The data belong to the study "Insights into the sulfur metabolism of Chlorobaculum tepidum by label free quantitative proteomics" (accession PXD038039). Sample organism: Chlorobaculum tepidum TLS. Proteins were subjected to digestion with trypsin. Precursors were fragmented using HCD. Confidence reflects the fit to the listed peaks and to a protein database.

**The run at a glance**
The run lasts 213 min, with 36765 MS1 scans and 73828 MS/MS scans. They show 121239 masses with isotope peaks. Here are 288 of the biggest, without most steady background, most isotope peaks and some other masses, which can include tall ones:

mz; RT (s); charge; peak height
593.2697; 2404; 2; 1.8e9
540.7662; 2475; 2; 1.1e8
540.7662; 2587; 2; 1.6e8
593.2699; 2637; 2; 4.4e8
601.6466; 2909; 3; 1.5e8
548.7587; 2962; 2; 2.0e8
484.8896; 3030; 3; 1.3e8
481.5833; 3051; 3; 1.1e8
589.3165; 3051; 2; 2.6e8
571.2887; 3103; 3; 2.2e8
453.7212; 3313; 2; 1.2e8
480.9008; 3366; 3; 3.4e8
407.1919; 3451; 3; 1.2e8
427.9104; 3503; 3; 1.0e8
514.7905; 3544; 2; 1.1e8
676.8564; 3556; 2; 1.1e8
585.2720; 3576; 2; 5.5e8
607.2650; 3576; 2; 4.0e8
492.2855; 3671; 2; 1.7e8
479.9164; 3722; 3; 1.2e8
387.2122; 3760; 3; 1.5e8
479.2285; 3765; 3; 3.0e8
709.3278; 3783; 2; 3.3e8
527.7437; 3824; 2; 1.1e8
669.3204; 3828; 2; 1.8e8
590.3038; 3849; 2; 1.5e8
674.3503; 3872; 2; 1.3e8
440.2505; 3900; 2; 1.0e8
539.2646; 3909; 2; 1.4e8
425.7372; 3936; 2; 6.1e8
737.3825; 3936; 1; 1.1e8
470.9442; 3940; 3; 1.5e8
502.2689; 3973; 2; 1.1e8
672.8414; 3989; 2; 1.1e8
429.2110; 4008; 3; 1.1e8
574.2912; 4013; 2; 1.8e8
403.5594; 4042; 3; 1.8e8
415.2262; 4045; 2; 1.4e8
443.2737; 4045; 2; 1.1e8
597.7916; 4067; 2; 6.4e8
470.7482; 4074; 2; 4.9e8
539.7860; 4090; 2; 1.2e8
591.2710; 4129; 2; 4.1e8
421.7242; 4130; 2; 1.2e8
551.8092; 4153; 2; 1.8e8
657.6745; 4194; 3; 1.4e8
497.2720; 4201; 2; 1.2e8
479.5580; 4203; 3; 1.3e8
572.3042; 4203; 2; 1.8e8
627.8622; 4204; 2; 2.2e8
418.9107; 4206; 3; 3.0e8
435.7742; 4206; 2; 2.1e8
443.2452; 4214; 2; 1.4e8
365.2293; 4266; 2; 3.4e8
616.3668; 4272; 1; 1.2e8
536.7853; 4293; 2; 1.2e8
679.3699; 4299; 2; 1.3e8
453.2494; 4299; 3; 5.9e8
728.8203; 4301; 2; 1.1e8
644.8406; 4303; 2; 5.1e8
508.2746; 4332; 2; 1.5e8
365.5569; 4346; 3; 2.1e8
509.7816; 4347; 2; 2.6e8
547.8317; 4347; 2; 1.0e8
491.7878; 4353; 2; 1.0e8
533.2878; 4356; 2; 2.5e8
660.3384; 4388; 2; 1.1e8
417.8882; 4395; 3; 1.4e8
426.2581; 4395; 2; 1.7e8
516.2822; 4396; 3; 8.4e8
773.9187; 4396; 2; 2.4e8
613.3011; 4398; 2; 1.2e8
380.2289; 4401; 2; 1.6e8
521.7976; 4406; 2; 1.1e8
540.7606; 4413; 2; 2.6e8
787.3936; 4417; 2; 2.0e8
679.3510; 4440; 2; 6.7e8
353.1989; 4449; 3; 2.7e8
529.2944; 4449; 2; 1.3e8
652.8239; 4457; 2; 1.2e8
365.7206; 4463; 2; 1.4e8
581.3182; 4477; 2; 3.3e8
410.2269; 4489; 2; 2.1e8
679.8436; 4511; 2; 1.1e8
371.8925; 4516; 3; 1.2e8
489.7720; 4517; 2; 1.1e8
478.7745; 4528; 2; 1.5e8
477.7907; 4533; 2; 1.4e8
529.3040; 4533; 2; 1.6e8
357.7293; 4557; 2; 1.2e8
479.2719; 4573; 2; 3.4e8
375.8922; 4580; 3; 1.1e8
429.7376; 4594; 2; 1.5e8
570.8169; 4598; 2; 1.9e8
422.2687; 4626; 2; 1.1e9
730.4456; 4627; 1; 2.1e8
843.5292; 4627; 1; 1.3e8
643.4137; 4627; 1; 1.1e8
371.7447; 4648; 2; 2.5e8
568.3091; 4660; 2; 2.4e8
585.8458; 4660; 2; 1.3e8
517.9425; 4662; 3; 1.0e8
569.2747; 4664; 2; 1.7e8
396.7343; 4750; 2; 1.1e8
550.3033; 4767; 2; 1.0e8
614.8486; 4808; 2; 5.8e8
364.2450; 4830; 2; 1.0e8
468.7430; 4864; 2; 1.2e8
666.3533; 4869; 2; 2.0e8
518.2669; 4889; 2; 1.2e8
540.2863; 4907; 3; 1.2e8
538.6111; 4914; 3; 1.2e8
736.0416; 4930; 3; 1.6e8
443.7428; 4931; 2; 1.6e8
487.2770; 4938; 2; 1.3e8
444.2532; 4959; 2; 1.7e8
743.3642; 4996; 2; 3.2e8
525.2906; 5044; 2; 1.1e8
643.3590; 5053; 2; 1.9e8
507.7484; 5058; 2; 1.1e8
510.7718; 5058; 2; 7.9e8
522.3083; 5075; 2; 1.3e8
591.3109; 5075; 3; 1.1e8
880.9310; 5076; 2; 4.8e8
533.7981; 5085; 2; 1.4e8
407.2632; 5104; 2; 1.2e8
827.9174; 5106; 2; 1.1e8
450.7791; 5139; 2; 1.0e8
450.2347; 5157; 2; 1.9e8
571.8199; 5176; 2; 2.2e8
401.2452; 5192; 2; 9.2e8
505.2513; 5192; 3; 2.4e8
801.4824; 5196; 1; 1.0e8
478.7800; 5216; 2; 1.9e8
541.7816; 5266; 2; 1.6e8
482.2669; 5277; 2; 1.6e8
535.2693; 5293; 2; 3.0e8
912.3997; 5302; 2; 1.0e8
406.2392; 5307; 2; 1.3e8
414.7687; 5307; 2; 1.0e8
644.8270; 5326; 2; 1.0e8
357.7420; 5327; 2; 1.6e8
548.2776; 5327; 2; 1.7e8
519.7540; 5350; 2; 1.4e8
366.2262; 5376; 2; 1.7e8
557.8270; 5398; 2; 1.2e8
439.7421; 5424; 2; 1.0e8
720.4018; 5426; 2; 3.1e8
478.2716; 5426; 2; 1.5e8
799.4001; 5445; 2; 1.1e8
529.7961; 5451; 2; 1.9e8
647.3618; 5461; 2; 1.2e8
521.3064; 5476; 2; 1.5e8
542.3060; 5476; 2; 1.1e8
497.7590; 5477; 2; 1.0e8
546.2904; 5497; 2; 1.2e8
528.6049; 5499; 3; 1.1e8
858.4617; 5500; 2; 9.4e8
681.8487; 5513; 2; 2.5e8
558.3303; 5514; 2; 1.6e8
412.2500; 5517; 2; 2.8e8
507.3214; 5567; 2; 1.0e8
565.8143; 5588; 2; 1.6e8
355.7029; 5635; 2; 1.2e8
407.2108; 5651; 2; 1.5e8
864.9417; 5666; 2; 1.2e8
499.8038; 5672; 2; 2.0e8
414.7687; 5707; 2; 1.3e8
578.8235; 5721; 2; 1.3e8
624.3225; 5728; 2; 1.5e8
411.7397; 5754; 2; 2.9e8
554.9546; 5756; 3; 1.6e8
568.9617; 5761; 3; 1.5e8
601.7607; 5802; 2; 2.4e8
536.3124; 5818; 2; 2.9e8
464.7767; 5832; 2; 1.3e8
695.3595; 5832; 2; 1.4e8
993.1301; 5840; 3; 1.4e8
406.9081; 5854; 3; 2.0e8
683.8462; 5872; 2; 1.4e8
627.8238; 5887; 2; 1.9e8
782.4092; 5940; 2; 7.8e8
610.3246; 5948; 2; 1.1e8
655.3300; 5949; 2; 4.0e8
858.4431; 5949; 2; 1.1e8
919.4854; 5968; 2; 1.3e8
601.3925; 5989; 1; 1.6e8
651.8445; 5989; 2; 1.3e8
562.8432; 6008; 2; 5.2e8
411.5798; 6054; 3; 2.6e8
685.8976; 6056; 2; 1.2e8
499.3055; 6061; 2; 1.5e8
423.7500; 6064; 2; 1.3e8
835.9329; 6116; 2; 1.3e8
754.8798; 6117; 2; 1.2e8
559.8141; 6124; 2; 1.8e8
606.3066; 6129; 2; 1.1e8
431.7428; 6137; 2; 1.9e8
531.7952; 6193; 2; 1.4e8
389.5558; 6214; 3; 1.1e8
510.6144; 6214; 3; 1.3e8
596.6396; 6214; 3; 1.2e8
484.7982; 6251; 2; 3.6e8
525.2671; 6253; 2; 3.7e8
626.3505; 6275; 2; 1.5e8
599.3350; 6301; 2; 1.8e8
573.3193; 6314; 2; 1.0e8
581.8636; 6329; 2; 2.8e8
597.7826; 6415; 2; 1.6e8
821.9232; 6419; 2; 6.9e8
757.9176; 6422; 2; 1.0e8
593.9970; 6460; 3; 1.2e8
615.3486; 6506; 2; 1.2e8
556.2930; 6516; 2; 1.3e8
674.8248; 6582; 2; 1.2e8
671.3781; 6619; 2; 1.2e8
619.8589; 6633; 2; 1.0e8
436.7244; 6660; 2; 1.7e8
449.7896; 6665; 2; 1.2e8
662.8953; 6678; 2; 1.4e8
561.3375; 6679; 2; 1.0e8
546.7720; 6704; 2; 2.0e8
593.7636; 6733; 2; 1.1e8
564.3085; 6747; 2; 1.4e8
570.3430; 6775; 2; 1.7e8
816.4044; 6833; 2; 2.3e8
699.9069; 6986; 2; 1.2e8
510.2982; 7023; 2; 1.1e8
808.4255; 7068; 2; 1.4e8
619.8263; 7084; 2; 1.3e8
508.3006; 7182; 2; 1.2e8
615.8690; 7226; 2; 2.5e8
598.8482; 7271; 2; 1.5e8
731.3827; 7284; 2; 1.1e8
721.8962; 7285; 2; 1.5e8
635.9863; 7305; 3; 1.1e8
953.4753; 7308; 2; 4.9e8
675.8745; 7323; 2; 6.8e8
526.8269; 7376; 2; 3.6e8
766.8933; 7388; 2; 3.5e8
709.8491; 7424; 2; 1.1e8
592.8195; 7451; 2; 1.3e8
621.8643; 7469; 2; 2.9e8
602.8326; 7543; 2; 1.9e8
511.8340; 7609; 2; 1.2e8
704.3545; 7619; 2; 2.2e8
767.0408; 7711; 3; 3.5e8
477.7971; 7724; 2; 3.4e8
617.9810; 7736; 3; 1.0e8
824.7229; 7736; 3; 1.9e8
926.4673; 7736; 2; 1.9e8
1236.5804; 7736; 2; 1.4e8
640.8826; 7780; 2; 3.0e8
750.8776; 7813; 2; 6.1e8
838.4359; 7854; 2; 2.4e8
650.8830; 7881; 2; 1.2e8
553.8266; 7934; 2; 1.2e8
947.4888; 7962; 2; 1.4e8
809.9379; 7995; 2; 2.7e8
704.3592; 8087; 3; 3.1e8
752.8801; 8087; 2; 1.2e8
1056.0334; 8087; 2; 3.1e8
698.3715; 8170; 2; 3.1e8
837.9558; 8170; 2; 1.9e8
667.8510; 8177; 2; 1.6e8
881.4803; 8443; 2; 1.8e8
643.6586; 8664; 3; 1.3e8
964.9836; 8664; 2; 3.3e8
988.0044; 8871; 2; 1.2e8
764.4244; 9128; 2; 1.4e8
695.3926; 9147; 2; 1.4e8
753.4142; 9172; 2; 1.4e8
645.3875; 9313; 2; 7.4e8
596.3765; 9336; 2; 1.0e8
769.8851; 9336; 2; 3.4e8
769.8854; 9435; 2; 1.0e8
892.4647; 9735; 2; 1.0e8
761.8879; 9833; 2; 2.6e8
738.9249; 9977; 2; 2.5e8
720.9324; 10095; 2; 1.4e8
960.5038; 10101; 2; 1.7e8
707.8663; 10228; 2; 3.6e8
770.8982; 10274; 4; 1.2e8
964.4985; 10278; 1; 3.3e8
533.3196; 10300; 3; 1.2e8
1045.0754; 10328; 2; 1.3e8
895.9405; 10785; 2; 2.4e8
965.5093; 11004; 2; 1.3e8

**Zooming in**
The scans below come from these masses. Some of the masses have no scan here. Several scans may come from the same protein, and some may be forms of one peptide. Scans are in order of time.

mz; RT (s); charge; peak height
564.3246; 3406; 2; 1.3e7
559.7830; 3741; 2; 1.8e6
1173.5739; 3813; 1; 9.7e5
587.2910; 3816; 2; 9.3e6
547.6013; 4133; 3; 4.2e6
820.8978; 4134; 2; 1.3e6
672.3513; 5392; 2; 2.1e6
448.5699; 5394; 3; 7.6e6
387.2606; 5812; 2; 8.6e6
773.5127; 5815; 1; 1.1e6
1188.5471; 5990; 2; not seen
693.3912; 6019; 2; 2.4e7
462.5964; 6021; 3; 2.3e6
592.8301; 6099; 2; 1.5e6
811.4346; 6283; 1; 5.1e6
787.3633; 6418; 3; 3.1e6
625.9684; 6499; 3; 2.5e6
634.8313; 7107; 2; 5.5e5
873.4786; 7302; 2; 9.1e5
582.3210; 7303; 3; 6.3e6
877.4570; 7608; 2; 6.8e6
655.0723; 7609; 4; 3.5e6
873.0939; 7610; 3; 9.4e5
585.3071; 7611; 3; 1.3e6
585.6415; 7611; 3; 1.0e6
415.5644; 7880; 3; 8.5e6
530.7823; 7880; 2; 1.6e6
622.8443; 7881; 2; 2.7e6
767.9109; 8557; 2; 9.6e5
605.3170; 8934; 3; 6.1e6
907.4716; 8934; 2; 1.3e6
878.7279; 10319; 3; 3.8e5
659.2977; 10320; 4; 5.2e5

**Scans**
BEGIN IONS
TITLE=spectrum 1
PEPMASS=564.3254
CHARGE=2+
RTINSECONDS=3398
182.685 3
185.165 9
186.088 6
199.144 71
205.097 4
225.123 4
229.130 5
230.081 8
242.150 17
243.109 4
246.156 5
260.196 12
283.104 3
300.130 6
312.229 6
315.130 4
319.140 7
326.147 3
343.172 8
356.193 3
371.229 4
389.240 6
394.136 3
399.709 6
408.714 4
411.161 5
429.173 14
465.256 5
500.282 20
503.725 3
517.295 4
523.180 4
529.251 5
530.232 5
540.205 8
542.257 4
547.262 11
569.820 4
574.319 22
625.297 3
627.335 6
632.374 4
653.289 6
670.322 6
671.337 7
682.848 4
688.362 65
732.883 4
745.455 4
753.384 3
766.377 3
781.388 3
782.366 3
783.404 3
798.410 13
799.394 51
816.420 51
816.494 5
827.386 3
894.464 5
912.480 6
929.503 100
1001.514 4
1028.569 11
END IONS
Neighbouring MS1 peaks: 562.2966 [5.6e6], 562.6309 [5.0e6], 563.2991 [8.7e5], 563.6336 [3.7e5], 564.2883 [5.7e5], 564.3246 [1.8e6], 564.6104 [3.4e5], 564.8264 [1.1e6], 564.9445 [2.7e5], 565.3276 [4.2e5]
Assignment: VVIQNGQEIK (confident, 99%)
Protein: Citramalate synthase (leuA-1, Q8KES0)
Fragment assignments: 260.196 -> y2, 389.240 -> y3, 517.295 -> y4, 574.319 -> y5, 688.362 -> y6, 816.420 -> y7, 408.714 -> y7(2+), 929.503 -> y8, 465.256 -> y8(2+), 1028.569 -> y9, 199.144 -> b2, 312.229 -> b3, 371.229 -> y3-H2O, 671.337 -> y6-NH3, 798.410 -> y7-H2O, 799.394 -> y7-NH3, 399.709 -> y7-H2O(2+), 912.480 -> y8-NH3, 186.088 -> internal GQ, 242.150 -> internal IQ, 243.109 -> internal QN, 300.130 -> internal QNG, 315.130 -> internal GQE, 356.193 -> internal IQN, 429.173 -> internal NGQE

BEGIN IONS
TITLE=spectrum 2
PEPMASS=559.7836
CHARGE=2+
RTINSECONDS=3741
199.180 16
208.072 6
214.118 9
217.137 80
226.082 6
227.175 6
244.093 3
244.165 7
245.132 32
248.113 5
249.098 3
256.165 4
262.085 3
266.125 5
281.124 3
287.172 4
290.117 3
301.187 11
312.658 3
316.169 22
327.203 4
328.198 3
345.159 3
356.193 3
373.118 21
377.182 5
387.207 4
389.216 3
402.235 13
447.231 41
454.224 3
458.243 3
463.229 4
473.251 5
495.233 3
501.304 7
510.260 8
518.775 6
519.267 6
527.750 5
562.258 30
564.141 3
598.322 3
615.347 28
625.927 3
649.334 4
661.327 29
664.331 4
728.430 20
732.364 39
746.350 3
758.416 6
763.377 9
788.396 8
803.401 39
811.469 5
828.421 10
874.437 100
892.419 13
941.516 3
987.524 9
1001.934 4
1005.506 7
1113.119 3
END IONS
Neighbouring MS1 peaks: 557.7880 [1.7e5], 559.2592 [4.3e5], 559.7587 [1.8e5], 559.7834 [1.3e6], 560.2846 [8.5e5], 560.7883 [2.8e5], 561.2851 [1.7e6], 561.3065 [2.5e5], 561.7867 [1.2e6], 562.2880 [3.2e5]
Assignment: MIAAAVDGGASR (confident, 99%)
Protein: Citramalate synthase (leuA-1, Q8KES0)
Fragment assignments: 447.231 -> y5, 562.258 -> y6, 661.327 -> y7, 732.364 -> y8, 803.401 -> y9, 874.437 -> y10, 987.524 -> y11, 245.132 -> b2, 316.169 -> b3, 387.207 -> b4, 458.243 -> b5, 217.137 -> a2, 214.118 -> internal AAA, 256.165 -> internal IAA, 327.203 -> internal IAAA

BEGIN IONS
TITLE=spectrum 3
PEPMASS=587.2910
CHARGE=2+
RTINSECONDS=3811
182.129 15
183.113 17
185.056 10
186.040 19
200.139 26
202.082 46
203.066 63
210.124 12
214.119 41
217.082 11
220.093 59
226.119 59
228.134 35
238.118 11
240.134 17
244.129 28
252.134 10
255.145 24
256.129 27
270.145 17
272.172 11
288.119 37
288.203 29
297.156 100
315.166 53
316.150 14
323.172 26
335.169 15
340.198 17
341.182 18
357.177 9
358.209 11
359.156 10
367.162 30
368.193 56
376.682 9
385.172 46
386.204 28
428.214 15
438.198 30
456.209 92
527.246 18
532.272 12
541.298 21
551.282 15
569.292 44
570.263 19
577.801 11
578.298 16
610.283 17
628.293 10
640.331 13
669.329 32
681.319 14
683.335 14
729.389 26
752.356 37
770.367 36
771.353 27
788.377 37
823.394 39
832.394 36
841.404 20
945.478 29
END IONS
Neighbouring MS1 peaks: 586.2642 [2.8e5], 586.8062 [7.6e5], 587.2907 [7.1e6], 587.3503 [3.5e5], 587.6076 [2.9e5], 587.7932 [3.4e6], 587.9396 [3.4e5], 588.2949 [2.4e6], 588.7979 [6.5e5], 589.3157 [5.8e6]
Assignment: AAATAPASEALNS (confident, 99%)
Protein: Citramalate synthase (leuA-1, Q8KES0)
Fragment assignments: 220.093 -> y2, 788.377 -> y8, 214.119 -> b3, 315.166 -> b4, 386.204 -> b5, 770.367 -> b9, 841.404 -> b10, 202.082 -> y2-H2O, 203.066 -> y2-NH3, 316.150 -> y3-NH3, 771.353 -> y8-NH3, 297.156 -> b4-H2O, 368.193 -> b5-H2O, 752.356 -> b9-H2O, 823.394 -> b10-H2O, 358.209 -> a5, 226.119 -> internal AAT-H2O, 238.118 -> internal PAS-H2O, 240.134 -> internal APA, 244.129 -> internal AAT, 252.134 -> internal TAP-H2O, 256.129 -> internal PAS, 270.145 -> internal TAP, 288.119 -> internal ASE, 341.182 -> internal ATAP, 359.156 -> internal ASEA, 385.172 -> internal PASE, 428.214 -> internal EALN, 456.209 -> internal PASEA, 569.292 -> internal PASEAL

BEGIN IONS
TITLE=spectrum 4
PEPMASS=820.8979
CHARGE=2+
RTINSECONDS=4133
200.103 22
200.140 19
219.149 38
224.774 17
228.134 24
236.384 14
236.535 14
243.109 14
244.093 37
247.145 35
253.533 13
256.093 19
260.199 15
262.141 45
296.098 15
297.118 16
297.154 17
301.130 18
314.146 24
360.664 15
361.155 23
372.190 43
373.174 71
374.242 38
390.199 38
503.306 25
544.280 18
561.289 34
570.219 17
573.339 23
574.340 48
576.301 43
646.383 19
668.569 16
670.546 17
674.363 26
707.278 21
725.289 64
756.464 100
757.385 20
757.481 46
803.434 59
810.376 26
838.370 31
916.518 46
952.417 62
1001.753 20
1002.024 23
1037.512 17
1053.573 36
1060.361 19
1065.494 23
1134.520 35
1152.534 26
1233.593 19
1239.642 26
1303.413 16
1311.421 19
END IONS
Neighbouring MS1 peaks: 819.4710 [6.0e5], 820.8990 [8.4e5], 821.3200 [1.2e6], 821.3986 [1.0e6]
Assignment: DGTQGEHINLSVQDK (confident, 99%)
Protein: Citramalate synthase (leuA-1, Q8KES0)
Fragment assignments: 262.141 -> y2, 390.199 -> y3, 576.301 -> y5, 803.434 -> y7, 916.518 -> y8, 1053.573 -> y9, 1239.642 -> y11, 725.289 -> b7, 838.370 -> b8, 952.417 -> b9, 1065.494 -> b10, 1152.534 -> b11, 372.190 -> y3-H2O, 373.174 -> y3-NH3, 256.093 -> b3-H2O, 570.219 -> b6-H2O, 707.278 -> b7-H2O, 1134.520 -> b11-H2O, 1233.593 -> b12-H2O, 810.376 -> a8, 1037.512 -> a10, 200.140 -> internal IN-CO, 228.134 -> internal IN, 244.093 -> internal QD

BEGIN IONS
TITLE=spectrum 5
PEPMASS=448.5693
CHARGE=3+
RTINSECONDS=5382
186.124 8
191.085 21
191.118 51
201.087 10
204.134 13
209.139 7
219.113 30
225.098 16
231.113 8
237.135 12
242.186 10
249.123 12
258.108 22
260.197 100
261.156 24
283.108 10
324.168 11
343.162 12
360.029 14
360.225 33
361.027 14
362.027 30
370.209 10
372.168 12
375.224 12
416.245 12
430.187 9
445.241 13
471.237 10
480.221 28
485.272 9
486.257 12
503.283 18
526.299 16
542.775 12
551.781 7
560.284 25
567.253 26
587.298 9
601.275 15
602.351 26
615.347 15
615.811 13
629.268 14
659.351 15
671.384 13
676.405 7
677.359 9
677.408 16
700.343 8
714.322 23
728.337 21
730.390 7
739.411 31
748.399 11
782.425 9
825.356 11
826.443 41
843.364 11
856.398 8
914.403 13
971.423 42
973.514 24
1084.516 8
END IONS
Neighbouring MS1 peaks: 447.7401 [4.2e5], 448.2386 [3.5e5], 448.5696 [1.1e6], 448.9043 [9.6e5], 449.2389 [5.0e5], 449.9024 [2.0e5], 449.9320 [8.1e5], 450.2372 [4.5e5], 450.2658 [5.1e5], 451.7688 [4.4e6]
Assignment: LGAEFSHVQDLK (confident, 99%)
Protein: Citramalate synthase (leuA-1, Q8KES0)
Fragment assignments: 260.197 -> y2, 375.224 -> y3, 503.283 -> y4, 602.351 -> y5, 739.411 -> y6, 370.209 -> y6(2+), 826.443 -> y7, 973.514 -> y8, 551.781 -> y9(2+), 587.298 -> y10(2+), 615.811 -> y11(2+), 1084.516 -> b10, 242.186 -> y2-H2O, 485.272 -> y4-H2O, 486.257 -> y4-NH3, 542.775 -> y9-H2O(2+), 258.108 -> internal GAE, 324.168 -> internal SHV, 343.162 -> internal VQD, 372.168 -> internal FSH, 471.237 -> internal FSHV, 480.221 -> internal HVQD

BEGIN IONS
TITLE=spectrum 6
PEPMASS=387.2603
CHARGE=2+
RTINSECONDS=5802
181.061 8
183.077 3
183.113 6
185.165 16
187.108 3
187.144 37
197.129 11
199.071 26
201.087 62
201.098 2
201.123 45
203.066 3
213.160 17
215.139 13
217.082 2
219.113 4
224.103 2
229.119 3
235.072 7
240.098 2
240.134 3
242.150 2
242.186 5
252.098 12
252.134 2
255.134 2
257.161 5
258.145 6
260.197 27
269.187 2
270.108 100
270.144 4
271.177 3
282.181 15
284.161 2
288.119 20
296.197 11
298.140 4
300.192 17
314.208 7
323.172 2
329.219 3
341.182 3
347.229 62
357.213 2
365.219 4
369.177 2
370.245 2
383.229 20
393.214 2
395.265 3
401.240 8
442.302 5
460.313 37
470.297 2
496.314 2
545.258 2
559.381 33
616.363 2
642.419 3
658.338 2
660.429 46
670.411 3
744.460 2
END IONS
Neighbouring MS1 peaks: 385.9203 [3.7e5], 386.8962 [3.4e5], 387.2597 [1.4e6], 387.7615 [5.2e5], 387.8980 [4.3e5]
Assignment: ITVISLK (confident, 99%)
Protein: Uncharacterized protein (CT1184, Q8KD70)
Fragment assignments: 260.197 -> y2, 347.229 -> y3, 460.313 -> y4, 559.381 -> y5, 660.429 -> y6, 215.139 -> b2, 314.208 -> b3, 242.186 -> y2-H2O, 329.219 -> y3-H2O, 442.302 -> y4-H2O, 642.419 -> y6-H2O, 197.129 -> b2-H2O, 296.197 -> b3-H2O, 496.314 -> b5-H2O, 187.144 -> a2, 282.181 -> internal VIS-H2O, 300.192 -> internal VIS, 401.240 -> internal TVIS

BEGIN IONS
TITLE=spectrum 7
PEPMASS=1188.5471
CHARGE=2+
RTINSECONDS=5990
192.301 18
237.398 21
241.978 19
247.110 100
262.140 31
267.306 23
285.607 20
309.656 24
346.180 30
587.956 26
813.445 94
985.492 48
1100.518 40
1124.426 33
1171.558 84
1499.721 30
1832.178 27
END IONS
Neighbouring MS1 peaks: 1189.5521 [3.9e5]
Assignment: VM[+15.9949]VGDETEQTVADGDGPVNALDK (fairly confident, 90%)
Protein: Citramalate synthase (leuA-1, Q8KES0)
Fragment assignments: 262.140 -> y2, 813.445 -> y8, 985.492 -> y10, 1100.518 -> y11, 1171.558 -> y12, 1499.721 -> y15, 247.110 -> b2, 346.180 -> b3

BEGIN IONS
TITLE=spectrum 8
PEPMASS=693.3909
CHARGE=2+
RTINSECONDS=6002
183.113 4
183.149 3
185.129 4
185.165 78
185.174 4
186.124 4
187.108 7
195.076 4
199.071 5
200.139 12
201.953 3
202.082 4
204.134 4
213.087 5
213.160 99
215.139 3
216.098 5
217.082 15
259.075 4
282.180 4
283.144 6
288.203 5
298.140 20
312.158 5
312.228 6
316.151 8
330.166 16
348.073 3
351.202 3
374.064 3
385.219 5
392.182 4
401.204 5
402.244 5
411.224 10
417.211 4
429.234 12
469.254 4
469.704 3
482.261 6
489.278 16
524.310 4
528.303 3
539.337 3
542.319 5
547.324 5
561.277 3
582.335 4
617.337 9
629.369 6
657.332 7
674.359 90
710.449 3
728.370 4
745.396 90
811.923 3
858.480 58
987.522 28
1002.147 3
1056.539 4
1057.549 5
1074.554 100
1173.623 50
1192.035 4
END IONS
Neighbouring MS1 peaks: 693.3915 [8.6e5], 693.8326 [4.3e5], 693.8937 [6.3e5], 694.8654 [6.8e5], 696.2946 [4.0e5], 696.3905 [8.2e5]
Assignment: VLVSELAGQSNIR (confident, 99%)
Protein: Citramalate synthase (leuA-1, Q8KES0)
Fragment assignments: 288.203 -> y2, 402.244 -> y3, 489.278 -> y4, 617.337 -> y5, 674.359 -> y6, 745.396 -> y7, 858.480 -> y8, 987.522 -> y9, 1074.554 -> y10, 1173.623 -> y11, 213.160 -> b2, 312.228 -> b3, 528.303 -> b5, 385.219 -> y3-NH3, 657.332 -> y6-NH3, 728.370 -> y7-NH3, 1056.539 -> y10-H2O, 185.165 -> a2, 185.129 -> internal LA, 187.108 -> internal VS, 199.071 -> internal SE-H2O, 202.082 -> internal SN, 216.098 -> internal QS, 217.082 -> internal SE, 298.140 -> internal VSE-H2O, 312.158 -> internal SEL-H2O, 316.151 -> internal VSE, 330.166 -> internal SEL, 401.204 -> internal SELA, 429.234 -> internal LVSE

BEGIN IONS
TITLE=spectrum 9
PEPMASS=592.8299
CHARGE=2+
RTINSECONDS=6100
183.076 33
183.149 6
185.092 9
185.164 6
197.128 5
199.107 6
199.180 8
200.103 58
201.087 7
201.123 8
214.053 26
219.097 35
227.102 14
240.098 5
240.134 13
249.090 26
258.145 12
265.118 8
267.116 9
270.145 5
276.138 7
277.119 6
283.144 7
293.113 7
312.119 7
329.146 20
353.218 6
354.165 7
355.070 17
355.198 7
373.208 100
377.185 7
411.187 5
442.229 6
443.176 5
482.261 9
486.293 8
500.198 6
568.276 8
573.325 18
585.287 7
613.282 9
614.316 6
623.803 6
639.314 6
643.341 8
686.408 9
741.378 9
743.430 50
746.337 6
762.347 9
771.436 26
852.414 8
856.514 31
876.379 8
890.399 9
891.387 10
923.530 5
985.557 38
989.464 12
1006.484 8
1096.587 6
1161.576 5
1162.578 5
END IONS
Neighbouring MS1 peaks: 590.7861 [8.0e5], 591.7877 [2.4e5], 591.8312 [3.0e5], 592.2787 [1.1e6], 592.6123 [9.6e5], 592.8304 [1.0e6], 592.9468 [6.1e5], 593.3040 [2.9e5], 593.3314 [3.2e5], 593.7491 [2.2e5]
Assignment: AQELGISLPEK (confident, 99%)
Protein: Citramalate synthase (leuA-1, Q8KES0)
Fragment assignments: 373.208 -> y3, 486.293 -> y4, 573.325 -> y5, 686.408 -> y6, 743.430 -> y7, 856.514 -> y8, 985.557 -> y9, 200.103 -> b2, 329.146 -> b3, 442.229 -> b4, 258.145 -> y2-H2O, 355.198 -> y3-H2O, 1096.587 -> y10-NH3, 183.076 -> b2-NH3, 312.119 -> b3-NH3, 199.107 -> internal PE-CO, 201.123 -> internal IS, 227.102 -> internal PE

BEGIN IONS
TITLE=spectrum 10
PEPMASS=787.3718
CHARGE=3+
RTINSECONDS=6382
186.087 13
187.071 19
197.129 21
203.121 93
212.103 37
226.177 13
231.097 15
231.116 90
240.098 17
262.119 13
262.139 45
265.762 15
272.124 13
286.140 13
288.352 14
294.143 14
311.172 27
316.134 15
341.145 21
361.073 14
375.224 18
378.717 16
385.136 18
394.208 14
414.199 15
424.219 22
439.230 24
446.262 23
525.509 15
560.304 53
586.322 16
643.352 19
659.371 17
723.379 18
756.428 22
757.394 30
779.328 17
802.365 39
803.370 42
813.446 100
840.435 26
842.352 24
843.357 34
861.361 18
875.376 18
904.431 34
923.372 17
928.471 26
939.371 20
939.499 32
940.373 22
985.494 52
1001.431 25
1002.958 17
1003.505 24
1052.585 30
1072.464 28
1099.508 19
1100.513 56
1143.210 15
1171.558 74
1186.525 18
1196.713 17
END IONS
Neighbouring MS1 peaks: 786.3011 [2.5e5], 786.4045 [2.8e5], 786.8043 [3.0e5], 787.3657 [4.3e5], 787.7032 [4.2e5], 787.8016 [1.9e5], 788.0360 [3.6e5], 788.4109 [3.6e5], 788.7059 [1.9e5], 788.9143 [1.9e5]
Against scan 7, this peptide measures about 15.99 Da lighter. The peaks in common include that scan's y2, y8, y10, y11 and y12.
Assignment: VMVGDETEQTVADGDGPVNALDK (confident, 99%)
Protein: Citramalate synthase (leuA-1, Q8KES0)
Fragment assignments: 262.139 -> y2, 375.224 -> y3, 446.262 -> y4, 560.304 -> y5, 659.371 -> y6, 756.428 -> y7, 378.717 -> y7(2+), 813.446 -> y8, 928.471 -> y9, 985.494 -> y10, 1100.513 -> y11, 1171.558 -> y12, 231.116 -> b2, 861.361 -> b8, 843.357 -> b8-H2O, 1072.464 -> b10-H2O, 203.121 -> a2, 186.087 -> internal NA, 187.071 -> internal AD, 197.129 -> internal PV, 231.097 -> internal ET, 272.124 -> internal VGD, 286.140 -> internal VAD, 311.172 -> internal PVN, 414.199 -> internal NALD

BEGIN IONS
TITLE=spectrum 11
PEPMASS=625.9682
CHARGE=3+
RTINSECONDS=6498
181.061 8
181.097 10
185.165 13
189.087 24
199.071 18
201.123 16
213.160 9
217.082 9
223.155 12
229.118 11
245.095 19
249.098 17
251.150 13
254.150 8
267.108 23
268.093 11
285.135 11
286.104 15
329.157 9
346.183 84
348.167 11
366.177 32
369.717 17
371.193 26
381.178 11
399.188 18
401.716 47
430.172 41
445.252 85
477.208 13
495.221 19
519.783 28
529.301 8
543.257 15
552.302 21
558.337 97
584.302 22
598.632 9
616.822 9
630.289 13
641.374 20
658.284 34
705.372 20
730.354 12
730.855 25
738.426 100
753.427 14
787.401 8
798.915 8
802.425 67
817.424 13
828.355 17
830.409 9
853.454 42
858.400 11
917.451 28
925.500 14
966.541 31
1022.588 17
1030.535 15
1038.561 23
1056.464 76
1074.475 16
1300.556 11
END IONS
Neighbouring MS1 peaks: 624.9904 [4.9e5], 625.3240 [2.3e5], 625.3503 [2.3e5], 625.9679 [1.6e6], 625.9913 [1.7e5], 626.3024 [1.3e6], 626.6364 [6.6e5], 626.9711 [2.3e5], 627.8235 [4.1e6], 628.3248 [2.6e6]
Assignment: ESSLYEHIDPM[+15.9949]LVGNR (confident, 99%)
Protein: Citramalate synthase (leuA-1, Q8KES0)
Fragment assignments: 346.183 -> y3, 445.252 -> y4, 558.337 -> y5, 705.372 -> y6, 802.425 -> y7, 401.716 -> y7(2+), 917.451 -> y8, 1030.535 -> y9, 584.302 -> y10(2+), 730.354 -> y12(2+), 830.409 -> y14(2+), 217.082 -> b2, 1074.475 -> b9, 329.157 -> y3-NH3, 641.374 -> y6-CH4SO, 738.426 -> y7-CH4SO, 369.717 -> y7-CH4SO(2+), 853.454 -> y8-CH4SO, 966.541 -> y9-CH4SO, 552.302 -> y10-CH4SO(2+), 199.071 -> b2-H2O, 286.104 -> b3-H2O, 399.188 -> b4-H2O, 828.355 -> b7-H2O, 1056.464 -> b9-H2O, 1300.556 -> b11-H2O, 189.087 -> a2, 185.165 -> internal LV-CO, 201.123 -> internal SL, 213.160 -> internal LV, 223.155 -> internal HI-CO, 229.118 -> internal ID, 245.095 -> internal PM[+15.9949], 249.098 -> internal EH-H2O, 251.150 -> internal HI, 267.108 -> internal EH, 366.177 -> internal HID, 430.172 -> internal YEH, 495.221 -> internal EHID, 543.257 -> internal LYEH

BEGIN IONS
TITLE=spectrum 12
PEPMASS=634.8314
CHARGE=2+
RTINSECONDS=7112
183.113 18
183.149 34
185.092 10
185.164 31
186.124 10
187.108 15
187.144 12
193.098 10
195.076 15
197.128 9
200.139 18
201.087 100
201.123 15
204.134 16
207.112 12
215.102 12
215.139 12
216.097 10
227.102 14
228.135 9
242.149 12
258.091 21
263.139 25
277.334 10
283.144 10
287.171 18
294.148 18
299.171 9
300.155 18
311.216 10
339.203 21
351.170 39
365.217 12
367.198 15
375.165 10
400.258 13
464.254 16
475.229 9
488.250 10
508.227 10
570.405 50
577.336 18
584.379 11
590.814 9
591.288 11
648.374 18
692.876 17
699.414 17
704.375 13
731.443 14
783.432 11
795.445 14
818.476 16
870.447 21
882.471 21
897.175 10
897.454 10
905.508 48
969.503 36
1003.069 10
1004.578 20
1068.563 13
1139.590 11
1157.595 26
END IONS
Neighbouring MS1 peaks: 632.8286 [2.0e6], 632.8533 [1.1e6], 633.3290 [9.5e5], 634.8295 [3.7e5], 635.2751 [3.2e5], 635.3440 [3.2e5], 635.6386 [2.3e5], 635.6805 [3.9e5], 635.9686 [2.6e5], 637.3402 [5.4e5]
Assignment: AEVSSFALLGM[+15.9949]K (confident, 99%)
Protein: Uncharacterized protein (CT1184, Q8KD70)
Fragment assignments: 294.148 -> y2, 351.170 -> y3, 464.254 -> y4, 577.336 -> y5, 648.374 -> y6, 795.445 -> y7, 882.471 -> y8, 969.503 -> y9, 1068.563 -> y10, 201.087 -> b2, 300.155 -> b3, 287.171 -> y3-CH4SO, 400.258 -> y4-CH4SO, 584.379 -> y6-CH4SO, 731.443 -> y7-CH4SO, 818.476 -> y8-CH4SO, 905.508 -> y9-CH4SO, 1004.578 -> y10-CH4SO

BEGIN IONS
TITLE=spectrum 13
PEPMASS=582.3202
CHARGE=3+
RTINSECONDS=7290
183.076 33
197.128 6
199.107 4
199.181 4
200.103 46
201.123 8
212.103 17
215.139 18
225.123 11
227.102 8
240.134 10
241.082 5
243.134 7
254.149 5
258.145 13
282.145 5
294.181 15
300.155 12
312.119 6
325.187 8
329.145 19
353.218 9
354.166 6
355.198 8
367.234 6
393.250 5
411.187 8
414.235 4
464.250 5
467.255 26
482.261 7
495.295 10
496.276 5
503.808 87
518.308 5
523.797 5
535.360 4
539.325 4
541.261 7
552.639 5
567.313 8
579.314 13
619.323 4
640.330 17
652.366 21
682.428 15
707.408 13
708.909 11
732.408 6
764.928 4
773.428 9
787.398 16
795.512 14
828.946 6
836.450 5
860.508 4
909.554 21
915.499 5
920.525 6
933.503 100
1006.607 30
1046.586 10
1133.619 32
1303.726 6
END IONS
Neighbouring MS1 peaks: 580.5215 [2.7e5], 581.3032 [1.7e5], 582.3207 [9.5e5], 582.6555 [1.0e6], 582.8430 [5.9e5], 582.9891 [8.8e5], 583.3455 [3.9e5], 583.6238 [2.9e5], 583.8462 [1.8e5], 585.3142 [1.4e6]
Relative to scan 9, this peptide measures about 560.29 Da heavier. Recurring here: scan 9's b2 and b3. Moved by the same mass: scan 9's y3 to 933.503 (y8 here), y4 to 1046.586 (y9 here), y5 to 1133.619 (y10 here), y7 to 1303.726 (y12 here).
Assignment: AQELGISLPEKGEVFK (confident, 99%)
Protein: Citramalate synthase (leuA-1, Q8KES0)
Fragment assignments: 294.181 -> y2, 393.250 -> y3, 197.128 -> y3(2+), 579.314 -> y5, 707.408 -> y6, 836.450 -> y7, 933.503 -> y8, 467.255 -> y8(2+), 1046.586 -> y9, 523.797 -> y9(2+), 1133.619 -> y10, 567.313 -> y10(2+), 1303.726 -> y12, 652.366 -> y12(2+), 708.909 -> y13(2+), 773.428 -> y14(2+), 200.103 -> b2, 329.145 -> b3, 915.499 -> y8-H2O, 828.946 -> y15-NH3(2+), 183.076 -> b2-NH3, 312.119 -> b3-NH3, 199.107 -> internal PE-CO, 201.123 -> internal IS, 215.139 -> internal EL-CO, 225.123 -> internal EL-H2O, 227.102 -> internal PE, 240.134 -> internal EK-H2O, 243.134 -> internal EL, 258.145 -> internal EK, 282.145 -> internal ELG-H2O, 300.155 -> internal ELG, 355.198 -> internal PEK, 414.235 -> internal KGEV, 541.261 -> internal PEKGE, 640.330 -> internal PEKGEV

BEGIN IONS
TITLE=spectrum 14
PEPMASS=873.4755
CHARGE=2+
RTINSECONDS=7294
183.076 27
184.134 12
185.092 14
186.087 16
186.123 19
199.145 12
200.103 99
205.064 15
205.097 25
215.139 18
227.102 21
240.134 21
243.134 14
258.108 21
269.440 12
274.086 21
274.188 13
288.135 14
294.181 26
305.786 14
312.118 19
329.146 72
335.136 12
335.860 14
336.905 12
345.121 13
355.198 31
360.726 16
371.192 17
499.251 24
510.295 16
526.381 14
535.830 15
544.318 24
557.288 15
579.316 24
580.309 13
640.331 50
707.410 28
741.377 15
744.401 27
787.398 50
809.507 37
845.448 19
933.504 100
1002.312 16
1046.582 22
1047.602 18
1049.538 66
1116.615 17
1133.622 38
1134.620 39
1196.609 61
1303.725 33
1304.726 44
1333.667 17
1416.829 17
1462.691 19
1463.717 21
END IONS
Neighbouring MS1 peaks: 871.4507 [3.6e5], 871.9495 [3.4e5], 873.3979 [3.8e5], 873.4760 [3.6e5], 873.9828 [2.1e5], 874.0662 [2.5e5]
Assignment: AQELGISLPEKGEVFK isolated at M+1 (confident, 99%)
Protein: Citramalate synthase (leuA-1, Q8KES0)
Fragment assignments: 294.181 -> y2, 579.316 -> y5, 707.410 -> y6, 933.504 -> y8, 1046.582 -> y9, 1133.622 -> y10, 1303.725 -> y12, 200.103 -> b2, 329.146 -> b3, 499.251 -> b5, 183.076 -> b2-NH3, 312.118 -> b3-NH3, 355.198 -> internal PEK, 371.192 -> internal QEL, 640.331 -> internal PEKGEV, 1134.620 -> y10 isotope, 1304.726 -> y12 isotope

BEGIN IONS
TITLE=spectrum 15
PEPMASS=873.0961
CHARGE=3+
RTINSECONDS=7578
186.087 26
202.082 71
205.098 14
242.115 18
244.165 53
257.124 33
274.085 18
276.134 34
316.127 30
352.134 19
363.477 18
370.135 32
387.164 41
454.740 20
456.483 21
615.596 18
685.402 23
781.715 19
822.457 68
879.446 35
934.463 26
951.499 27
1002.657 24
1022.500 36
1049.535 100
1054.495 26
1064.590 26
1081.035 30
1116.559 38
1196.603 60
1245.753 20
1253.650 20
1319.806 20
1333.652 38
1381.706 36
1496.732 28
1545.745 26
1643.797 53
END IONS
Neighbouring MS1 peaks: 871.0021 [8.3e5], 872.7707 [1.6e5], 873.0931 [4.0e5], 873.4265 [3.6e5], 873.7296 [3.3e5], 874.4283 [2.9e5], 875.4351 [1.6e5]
Assignment: NSNAAFQQLFDESTLEHRPSTPK (confident, 99%)
Protein: Uncharacterized protein (CT1184, Q8KD70)
Fragment assignments: 244.165 -> y2, 685.402 -> y6, 822.457 -> y7, 951.499 -> y8, 1064.590 -> y9, 1381.706 -> y12, 1496.732 -> y13, 1643.797 -> y14, 202.082 -> b2, 316.127 -> b3, 387.164 -> b4, 370.135 -> b4-NH3, 186.087 -> internal NA, 257.124 -> internal QQ, 276.134 -> internal FQ

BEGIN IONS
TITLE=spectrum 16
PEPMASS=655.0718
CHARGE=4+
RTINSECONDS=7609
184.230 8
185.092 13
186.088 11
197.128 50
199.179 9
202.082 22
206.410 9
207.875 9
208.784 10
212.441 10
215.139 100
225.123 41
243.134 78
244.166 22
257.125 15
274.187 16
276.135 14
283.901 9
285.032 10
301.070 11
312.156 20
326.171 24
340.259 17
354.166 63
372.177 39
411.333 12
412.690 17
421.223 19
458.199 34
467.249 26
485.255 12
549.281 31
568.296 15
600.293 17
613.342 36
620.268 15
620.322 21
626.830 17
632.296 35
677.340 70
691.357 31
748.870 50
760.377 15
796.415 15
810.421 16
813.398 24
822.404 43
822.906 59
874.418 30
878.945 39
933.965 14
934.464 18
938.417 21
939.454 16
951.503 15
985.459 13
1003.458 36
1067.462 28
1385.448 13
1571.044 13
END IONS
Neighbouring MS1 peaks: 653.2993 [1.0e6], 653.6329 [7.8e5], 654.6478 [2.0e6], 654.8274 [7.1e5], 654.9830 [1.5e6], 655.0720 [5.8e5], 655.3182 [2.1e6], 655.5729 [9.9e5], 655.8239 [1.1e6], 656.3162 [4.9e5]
The same neutral mass as scan 15, at another charge. Shared peaks include scan 15's b2, y2 and y8.
Assignment: NSNAAFQQLFDESTLEHRPSTPK (fairly confident, 90%)
Protein: Uncharacterized protein (CT1184, Q8KD70)
Fragment assignments: 244.166 -> y2, 951.503 -> y8, 626.830 -> y11(2+), 691.357 -> y12(2+), 748.870 -> y13(2+), 822.404 -> y14(2+), 878.945 -> y15(2+), 202.082 -> b2, 458.199 -> b5, 467.249 -> y8-H2O(2+), 813.398 -> y14-H2O(2+), 933.965 -> y16-H2O(2+), 257.125 -> internal NAA, 822.906 -> y14(2+) isotope, 934.464 -> y16-H2O(2+) isotope

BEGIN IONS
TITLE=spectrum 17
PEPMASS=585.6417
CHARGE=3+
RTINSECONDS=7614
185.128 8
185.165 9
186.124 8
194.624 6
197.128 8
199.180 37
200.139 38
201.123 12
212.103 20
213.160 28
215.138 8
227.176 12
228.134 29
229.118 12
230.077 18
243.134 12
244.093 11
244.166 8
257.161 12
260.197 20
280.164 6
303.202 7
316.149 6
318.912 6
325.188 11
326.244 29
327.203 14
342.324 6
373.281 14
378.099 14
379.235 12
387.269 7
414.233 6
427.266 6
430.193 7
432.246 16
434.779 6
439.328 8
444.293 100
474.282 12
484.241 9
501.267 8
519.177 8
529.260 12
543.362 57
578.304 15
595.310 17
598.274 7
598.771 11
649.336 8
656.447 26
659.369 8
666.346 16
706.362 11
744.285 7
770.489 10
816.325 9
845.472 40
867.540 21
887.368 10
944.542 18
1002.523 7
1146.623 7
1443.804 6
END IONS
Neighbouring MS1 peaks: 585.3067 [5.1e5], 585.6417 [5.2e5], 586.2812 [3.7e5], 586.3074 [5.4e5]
Assignment: SLDNVENDPNLVGLVR isolated at M+1 (confident, 99%)
Protein: Citramalate synthase (leuA-1, Q8KES0)
Fragment assignments: 387.269 -> y3, 444.293 -> y4, 543.362 -> y5, 656.447 -> y6, 770.489 -> y7, 867.540 -> y8, 201.123 -> b2, 316.149 -> b3, 430.193 -> b4, 529.260 -> b5, 887.368 -> b8, 257.161 -> y2-NH3, 427.266 -> y4-NH3, 501.267 -> a5, 325.188 -> internal PNL, 327.203 -> internal NLV

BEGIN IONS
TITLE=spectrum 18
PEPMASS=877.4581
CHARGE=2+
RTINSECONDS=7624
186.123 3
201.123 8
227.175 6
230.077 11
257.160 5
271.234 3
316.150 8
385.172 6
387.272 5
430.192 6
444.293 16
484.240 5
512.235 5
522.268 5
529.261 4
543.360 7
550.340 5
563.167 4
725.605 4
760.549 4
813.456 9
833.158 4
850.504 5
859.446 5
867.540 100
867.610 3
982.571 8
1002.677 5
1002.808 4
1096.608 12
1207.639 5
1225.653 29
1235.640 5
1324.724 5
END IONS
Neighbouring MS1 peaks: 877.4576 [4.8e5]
Assignment: SLDNVENDPNLVGLVR (confident, 99%)
Protein: Citramalate synthase (leuA-1, Q8KES0)
Fragment assignments: 387.272 -> y3, 444.293 -> y4, 543.360 -> y5, 867.540 -> y8, 982.571 -> y9, 1096.608 -> y10, 1225.653 -> y11, 1324.724 -> y12, 201.123 -> b2, 316.150 -> b3, 430.192 -> b4, 529.261 -> b5, 257.160 -> y2-NH3, 1207.639 -> y11-H2O, 512.235 -> b5-NH3, 230.077 -> internal DN

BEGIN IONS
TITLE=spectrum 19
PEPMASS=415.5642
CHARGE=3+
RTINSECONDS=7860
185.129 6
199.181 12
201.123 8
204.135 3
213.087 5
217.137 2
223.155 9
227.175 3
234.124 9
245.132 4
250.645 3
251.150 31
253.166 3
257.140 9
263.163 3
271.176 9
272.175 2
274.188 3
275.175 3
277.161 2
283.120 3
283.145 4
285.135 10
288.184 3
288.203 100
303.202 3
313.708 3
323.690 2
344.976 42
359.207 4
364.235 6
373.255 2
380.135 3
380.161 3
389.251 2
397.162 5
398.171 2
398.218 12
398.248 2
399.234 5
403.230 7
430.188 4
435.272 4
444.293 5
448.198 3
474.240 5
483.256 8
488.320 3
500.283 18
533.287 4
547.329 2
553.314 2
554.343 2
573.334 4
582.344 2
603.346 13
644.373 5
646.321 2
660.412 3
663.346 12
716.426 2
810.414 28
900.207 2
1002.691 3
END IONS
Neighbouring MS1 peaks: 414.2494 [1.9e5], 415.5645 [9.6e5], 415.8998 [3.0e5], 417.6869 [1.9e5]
Assignment: ALLHFYPDIR (confident, 99%)
Protein: Citramalate synthase (leuA-1, Q8KES0)
Fragment assignments: 288.203 -> y2, 403.230 -> y3, 500.283 -> y4, 250.645 -> y4(2+), 663.346 -> y5, 810.414 -> y6, 474.240 -> y7(2+), 185.129 -> b2, 435.272 -> b4, 582.344 -> b5, 271.176 -> y2-NH3, 483.256 -> y4-NH3, 646.321 -> y5-NH3, 554.343 -> a5, 199.181 -> internal LL-CO, 213.087 -> internal PD, 223.155 -> internal LH-CO, 227.175 -> internal LL, 251.150 -> internal LH, 257.140 -> internal HF-CO, 285.135 -> internal HF, 364.235 -> internal LLH, 398.218 -> internal LHF, 448.198 -> internal HFY

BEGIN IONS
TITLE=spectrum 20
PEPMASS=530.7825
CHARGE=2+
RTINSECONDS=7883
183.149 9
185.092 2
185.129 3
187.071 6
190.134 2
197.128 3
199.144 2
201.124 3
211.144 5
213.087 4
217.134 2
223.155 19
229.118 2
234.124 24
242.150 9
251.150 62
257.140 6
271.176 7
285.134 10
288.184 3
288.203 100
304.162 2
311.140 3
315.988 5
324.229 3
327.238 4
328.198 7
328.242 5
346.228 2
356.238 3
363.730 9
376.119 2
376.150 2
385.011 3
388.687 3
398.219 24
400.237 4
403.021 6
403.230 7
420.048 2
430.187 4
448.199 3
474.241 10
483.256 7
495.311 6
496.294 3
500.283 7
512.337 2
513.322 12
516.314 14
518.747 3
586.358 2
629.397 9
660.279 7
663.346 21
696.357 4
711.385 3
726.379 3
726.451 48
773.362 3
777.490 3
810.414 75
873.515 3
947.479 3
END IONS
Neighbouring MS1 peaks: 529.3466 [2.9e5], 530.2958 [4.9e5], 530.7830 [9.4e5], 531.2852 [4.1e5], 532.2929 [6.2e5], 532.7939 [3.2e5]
Relative to scan 19, this peptide measures about 184.12 Da lighter. The two peak together, so the shorter may have broken off the longer in the ion source. The peaks in common include scan 19's y2, y3, y4, y5, y6 and y7(2+). Moved by the same mass: that scan's b4 to 251.150 (b2 here), b5 to 398.219 (b3 here).
Assignment: LHFYPDIR (confident, 99%)
Protein: Citramalate synthase (leuA-1, Q8KES0)
Fragment assignments: 288.203 -> y2, 403.230 -> y3, 500.283 -> y4, 663.346 -> y5, 810.414 -> y6, 947.479 -> y7, 474.241 -> y7(2+), 251.150 -> b2, 398.219 -> b3, 773.362 -> b6, 271.176 -> y2-NH3, 483.256 -> y4-NH3, 223.155 -> a2, 185.092 -> internal PD-CO, 201.124 -> internal DI-CO, 213.087 -> internal PD, 229.118 -> internal DI, 257.140 -> internal HF-CO, 285.134 -> internal HF, 311.140 -> internal FY, 376.150 -> internal YPD, 448.199 -> internal HFY

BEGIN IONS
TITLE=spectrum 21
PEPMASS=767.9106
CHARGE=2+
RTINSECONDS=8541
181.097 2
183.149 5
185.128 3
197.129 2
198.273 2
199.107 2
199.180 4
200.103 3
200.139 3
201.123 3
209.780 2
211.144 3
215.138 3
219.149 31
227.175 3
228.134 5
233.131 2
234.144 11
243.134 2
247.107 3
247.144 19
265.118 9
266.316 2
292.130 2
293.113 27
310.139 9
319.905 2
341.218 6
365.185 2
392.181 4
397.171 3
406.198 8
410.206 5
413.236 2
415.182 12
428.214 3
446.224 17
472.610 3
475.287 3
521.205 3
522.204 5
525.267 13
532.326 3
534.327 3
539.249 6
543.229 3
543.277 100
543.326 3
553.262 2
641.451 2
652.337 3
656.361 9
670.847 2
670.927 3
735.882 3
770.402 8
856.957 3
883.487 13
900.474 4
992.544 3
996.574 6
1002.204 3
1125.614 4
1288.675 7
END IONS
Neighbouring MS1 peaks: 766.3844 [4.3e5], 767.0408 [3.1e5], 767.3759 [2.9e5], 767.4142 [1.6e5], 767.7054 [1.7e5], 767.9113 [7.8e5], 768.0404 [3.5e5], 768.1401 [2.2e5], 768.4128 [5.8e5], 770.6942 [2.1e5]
Assignment: FVYEILNLPPDSK (confident, 99%)
Protein: Citramalate synthase (leuA-1, Q8KES0)
Fragment assignments: 234.144 -> y2, 446.224 -> y4, 543.277 -> y5, 656.361 -> y6, 770.402 -> y7, 883.487 -> y8, 996.574 -> y9, 1125.614 -> y10, 1288.675 -> y11, 247.144 -> b2, 410.206 -> b3, 539.249 -> b4, 652.337 -> b5, 992.544 -> b8, 428.214 -> y4-H2O, 525.267 -> y5-H2O, 219.149 -> a2, 183.149 -> internal LP-CO, 199.180 -> internal IL-CO, 200.139 -> internal LN-CO, 211.144 -> internal LP, 215.138 -> internal EI-CO, 227.175 -> internal IL, 228.134 -> internal LN, 243.134 -> internal EI, 265.118 -> internal YE-CO, 293.113 -> internal YE, 310.139 -> internal PPD, 341.218 -> internal ILN, 392.181 -> internal VYE, 397.171 -> internal PPDS, 406.198 -> internal YEI

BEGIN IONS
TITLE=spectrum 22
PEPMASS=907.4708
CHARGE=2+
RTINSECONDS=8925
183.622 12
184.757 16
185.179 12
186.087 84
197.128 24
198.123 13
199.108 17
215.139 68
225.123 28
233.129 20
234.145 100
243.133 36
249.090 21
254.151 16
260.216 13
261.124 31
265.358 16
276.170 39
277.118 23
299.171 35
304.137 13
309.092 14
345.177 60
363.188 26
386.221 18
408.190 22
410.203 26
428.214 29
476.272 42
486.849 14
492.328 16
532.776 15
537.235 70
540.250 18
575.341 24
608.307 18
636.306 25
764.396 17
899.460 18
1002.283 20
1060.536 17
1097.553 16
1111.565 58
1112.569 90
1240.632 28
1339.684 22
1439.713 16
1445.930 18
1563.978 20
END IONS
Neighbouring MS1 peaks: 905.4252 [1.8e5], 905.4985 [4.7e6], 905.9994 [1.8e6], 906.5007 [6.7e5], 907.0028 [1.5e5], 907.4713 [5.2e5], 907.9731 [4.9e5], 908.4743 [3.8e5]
Assignment: ELGQFKPYFEVLESK (confident, 99%)
Protein: Citramalate synthase (leuA-1, Q8KES0)
Fragment assignments: 234.145 -> y2, 363.188 -> y3, 476.272 -> y4, 575.341 -> y5, 1111.565 -> y9, 243.133 -> b2, 428.214 -> b4, 345.177 -> y3-H2O, 225.123 -> b2-H2O, 410.203 -> b4-H2O, 215.139 -> a2, 299.171 -> internal LGQ, 408.190 -> internal PYF, 537.235 -> internal PYFE, 636.306 -> internal PYFEV

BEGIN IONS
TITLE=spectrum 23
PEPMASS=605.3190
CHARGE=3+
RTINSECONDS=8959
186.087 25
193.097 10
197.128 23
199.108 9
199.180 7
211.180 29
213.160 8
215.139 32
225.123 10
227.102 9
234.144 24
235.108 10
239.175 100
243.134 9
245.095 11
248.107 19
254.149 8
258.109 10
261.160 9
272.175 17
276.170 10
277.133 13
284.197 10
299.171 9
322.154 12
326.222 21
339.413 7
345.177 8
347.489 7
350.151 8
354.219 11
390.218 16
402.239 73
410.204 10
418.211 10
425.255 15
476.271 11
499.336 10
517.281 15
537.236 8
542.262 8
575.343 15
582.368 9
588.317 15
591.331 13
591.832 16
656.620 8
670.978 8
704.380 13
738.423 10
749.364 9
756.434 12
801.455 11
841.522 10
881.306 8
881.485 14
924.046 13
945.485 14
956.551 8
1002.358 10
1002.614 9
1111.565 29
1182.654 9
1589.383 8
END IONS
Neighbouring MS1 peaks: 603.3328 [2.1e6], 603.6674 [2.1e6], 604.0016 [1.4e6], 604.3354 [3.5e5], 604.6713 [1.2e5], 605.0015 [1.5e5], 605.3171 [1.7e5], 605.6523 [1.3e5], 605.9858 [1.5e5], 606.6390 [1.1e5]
Same neutral mass as scan 22, at another charge. The peaks in common include that scan's b2, y2, y4, y5 and y9.
Assignment: ELGQFKPYFEVLESK (fairly confident, 90%)
Protein: Citramalate synthase (leuA-1, Q8KES0)
Fragment assignments: 234.144 -> y2, 476.271 -> y4, 575.343 -> y5, 704.380 -> y6, 1111.565 -> y9, 243.134 -> b2, 345.177 -> y3-H2O, 225.123 -> b2-H2O, 410.204 -> b4-H2O, 945.485 -> b8-H2O, 215.139 -> a2

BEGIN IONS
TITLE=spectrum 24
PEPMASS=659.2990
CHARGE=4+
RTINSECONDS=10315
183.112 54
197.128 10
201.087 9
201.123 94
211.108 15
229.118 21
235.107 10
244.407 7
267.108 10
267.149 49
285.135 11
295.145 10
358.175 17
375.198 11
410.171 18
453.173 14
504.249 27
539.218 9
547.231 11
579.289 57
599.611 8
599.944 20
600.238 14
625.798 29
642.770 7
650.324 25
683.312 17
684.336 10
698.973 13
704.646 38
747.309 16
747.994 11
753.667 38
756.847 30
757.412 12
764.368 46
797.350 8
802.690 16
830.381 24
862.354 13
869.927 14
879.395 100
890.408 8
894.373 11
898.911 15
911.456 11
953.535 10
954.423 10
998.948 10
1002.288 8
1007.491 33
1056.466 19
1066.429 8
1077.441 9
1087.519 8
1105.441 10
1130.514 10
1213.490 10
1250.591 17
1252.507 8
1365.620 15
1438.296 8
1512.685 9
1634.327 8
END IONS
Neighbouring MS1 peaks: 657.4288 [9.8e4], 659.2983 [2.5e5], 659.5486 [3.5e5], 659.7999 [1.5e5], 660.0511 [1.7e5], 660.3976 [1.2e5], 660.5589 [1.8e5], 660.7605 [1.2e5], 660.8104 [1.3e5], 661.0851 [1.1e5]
Assignment: EVFFDAEHFFDGWKDNAGFAER (confident, 99%)
Protein: Citramalate synthase (leuA-1, Q8KES0)
Fragment assignments: 375.198 -> y3, 579.289 -> y5, 650.324 -> y6, 764.368 -> y7, 879.395 -> y8, 1007.491 -> y9, 504.249 -> y9(2+), 1250.591 -> y11, 625.798 -> y11(2+), 1365.620 -> y12, 683.312 -> y12(2+), 1512.685 -> y13, 756.847 -> y13(2+), 830.381 -> y14(2+), 898.911 -> y15(2+), 599.611 -> y15(3+), 998.948 -> y17(2+), 1056.466 -> y18(2+), 704.646 -> y18(3+), 753.667 -> y19(3+), 802.690 -> y20(3+), 229.118 -> b2, 954.423 -> y16-H2O(2+), 211.108 -> b2-H2O, 358.175 -> b3-H2O, 201.123 -> a2, 201.087 -> internal AE, 267.108 -> internal EH, 267.149 -> internal FF-CO, 285.135 -> internal HF, 295.145 -> internal FF, 410.171 -> internal FFD, 453.173 -> internal DAEH, 547.231 -> internal HFFD

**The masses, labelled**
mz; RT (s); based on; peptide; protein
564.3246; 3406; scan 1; VVIQNGQEIK; leuA-1
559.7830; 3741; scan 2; MIAAAVDGGASR; leuA-1
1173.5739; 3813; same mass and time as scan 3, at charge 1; AAATAPASEALNS; leuA-1
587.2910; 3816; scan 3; AAATAPASEALNS; leuA-1
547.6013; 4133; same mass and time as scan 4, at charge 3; DGTQGEHINLSVQDK; leuA-1
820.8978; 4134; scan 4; DGTQGEHINLSVQDK; leuA-1
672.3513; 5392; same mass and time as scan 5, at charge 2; LGAEFSHVQDLK; leuA-1
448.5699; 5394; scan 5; LGAEFSHVQDLK; leuA-1
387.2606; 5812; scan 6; ITVISLK; Uncharacterized protein (Q8KD70)
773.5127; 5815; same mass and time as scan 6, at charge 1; ITVISLK; Uncharacterized protein (Q8KD70)
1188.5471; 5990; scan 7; VM[+15.9949]VGDETEQTVADGDGPVNALDK; leuA-1
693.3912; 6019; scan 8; VLVSELAGQSNIR; leuA-1
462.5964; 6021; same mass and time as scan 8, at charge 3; VLVSELAGQSNIR; leuA-1
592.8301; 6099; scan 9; AQELGISLPEK; leuA-1
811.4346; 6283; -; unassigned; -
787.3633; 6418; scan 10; VMVGDETEQTVADGDGPVNALDK; leuA-1
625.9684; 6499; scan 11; ESSLYEHIDPM[+15.9949]LVGNR; leuA-1
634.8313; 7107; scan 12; AEVSSFALLGM[+15.9949]K; Uncharacterized protein (Q8KD70)
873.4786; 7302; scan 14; AQELGISLPEKGEVFK isolated at M+1; leuA-1
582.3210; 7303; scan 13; AQELGISLPEKGEVFK; leuA-1
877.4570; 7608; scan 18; SLDNVENDPNLVGLVR; leuA-1
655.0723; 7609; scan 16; NSNAAFQQLFDESTLEHRPSTPK; Uncharacterized protein (Q8KD70)
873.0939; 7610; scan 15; NSNAAFQQLFDESTLEHRPSTPK; Uncharacterized protein (Q8KD70)
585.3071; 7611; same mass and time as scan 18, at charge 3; SLDNVENDPNLVGLVR; leuA-1
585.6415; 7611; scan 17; SLDNVENDPNLVGLVR isolated at M+1; leuA-1
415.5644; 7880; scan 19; ALLHFYPDIR; leuA-1
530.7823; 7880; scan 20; LHFYPDIR; leuA-1
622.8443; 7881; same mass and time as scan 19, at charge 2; ALLHFYPDIR; leuA-1
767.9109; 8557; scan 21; FVYEILNLPPDSK; leuA-1
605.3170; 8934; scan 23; ELGQFKPYFEVLESK; leuA-1
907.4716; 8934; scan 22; ELGQFKPYFEVLESK; leuA-1
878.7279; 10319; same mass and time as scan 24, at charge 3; EVFFDAEHFFDGWKDNAGFAER; leuA-1
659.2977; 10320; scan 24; EVFFDAEHFFDGWKDNAGFAER; leuA-1

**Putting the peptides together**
- Scans 1, 2, 3, 4, 5, 7, 8, 9, 10, 11, 13, 14, 17, 18, 19, 20, 21, 22, 23 and 24: 16 peptides of Citramalate synthase (leuA-1, Q8KES0). These scans cover residues 12-26, 78-93, 138-171, 254-265, 273-285, 308-323, 326-338, 341-356, 386-410, 419-441, 446-455 and 522-534 of its 534 residues.
- Scans 6, 12, 15 and 16: 3 peptides of Uncharacterized protein (CT1184, Q8KD70). These scans cover residues 79-90, 162-184 and 247-253 of its 256 residues.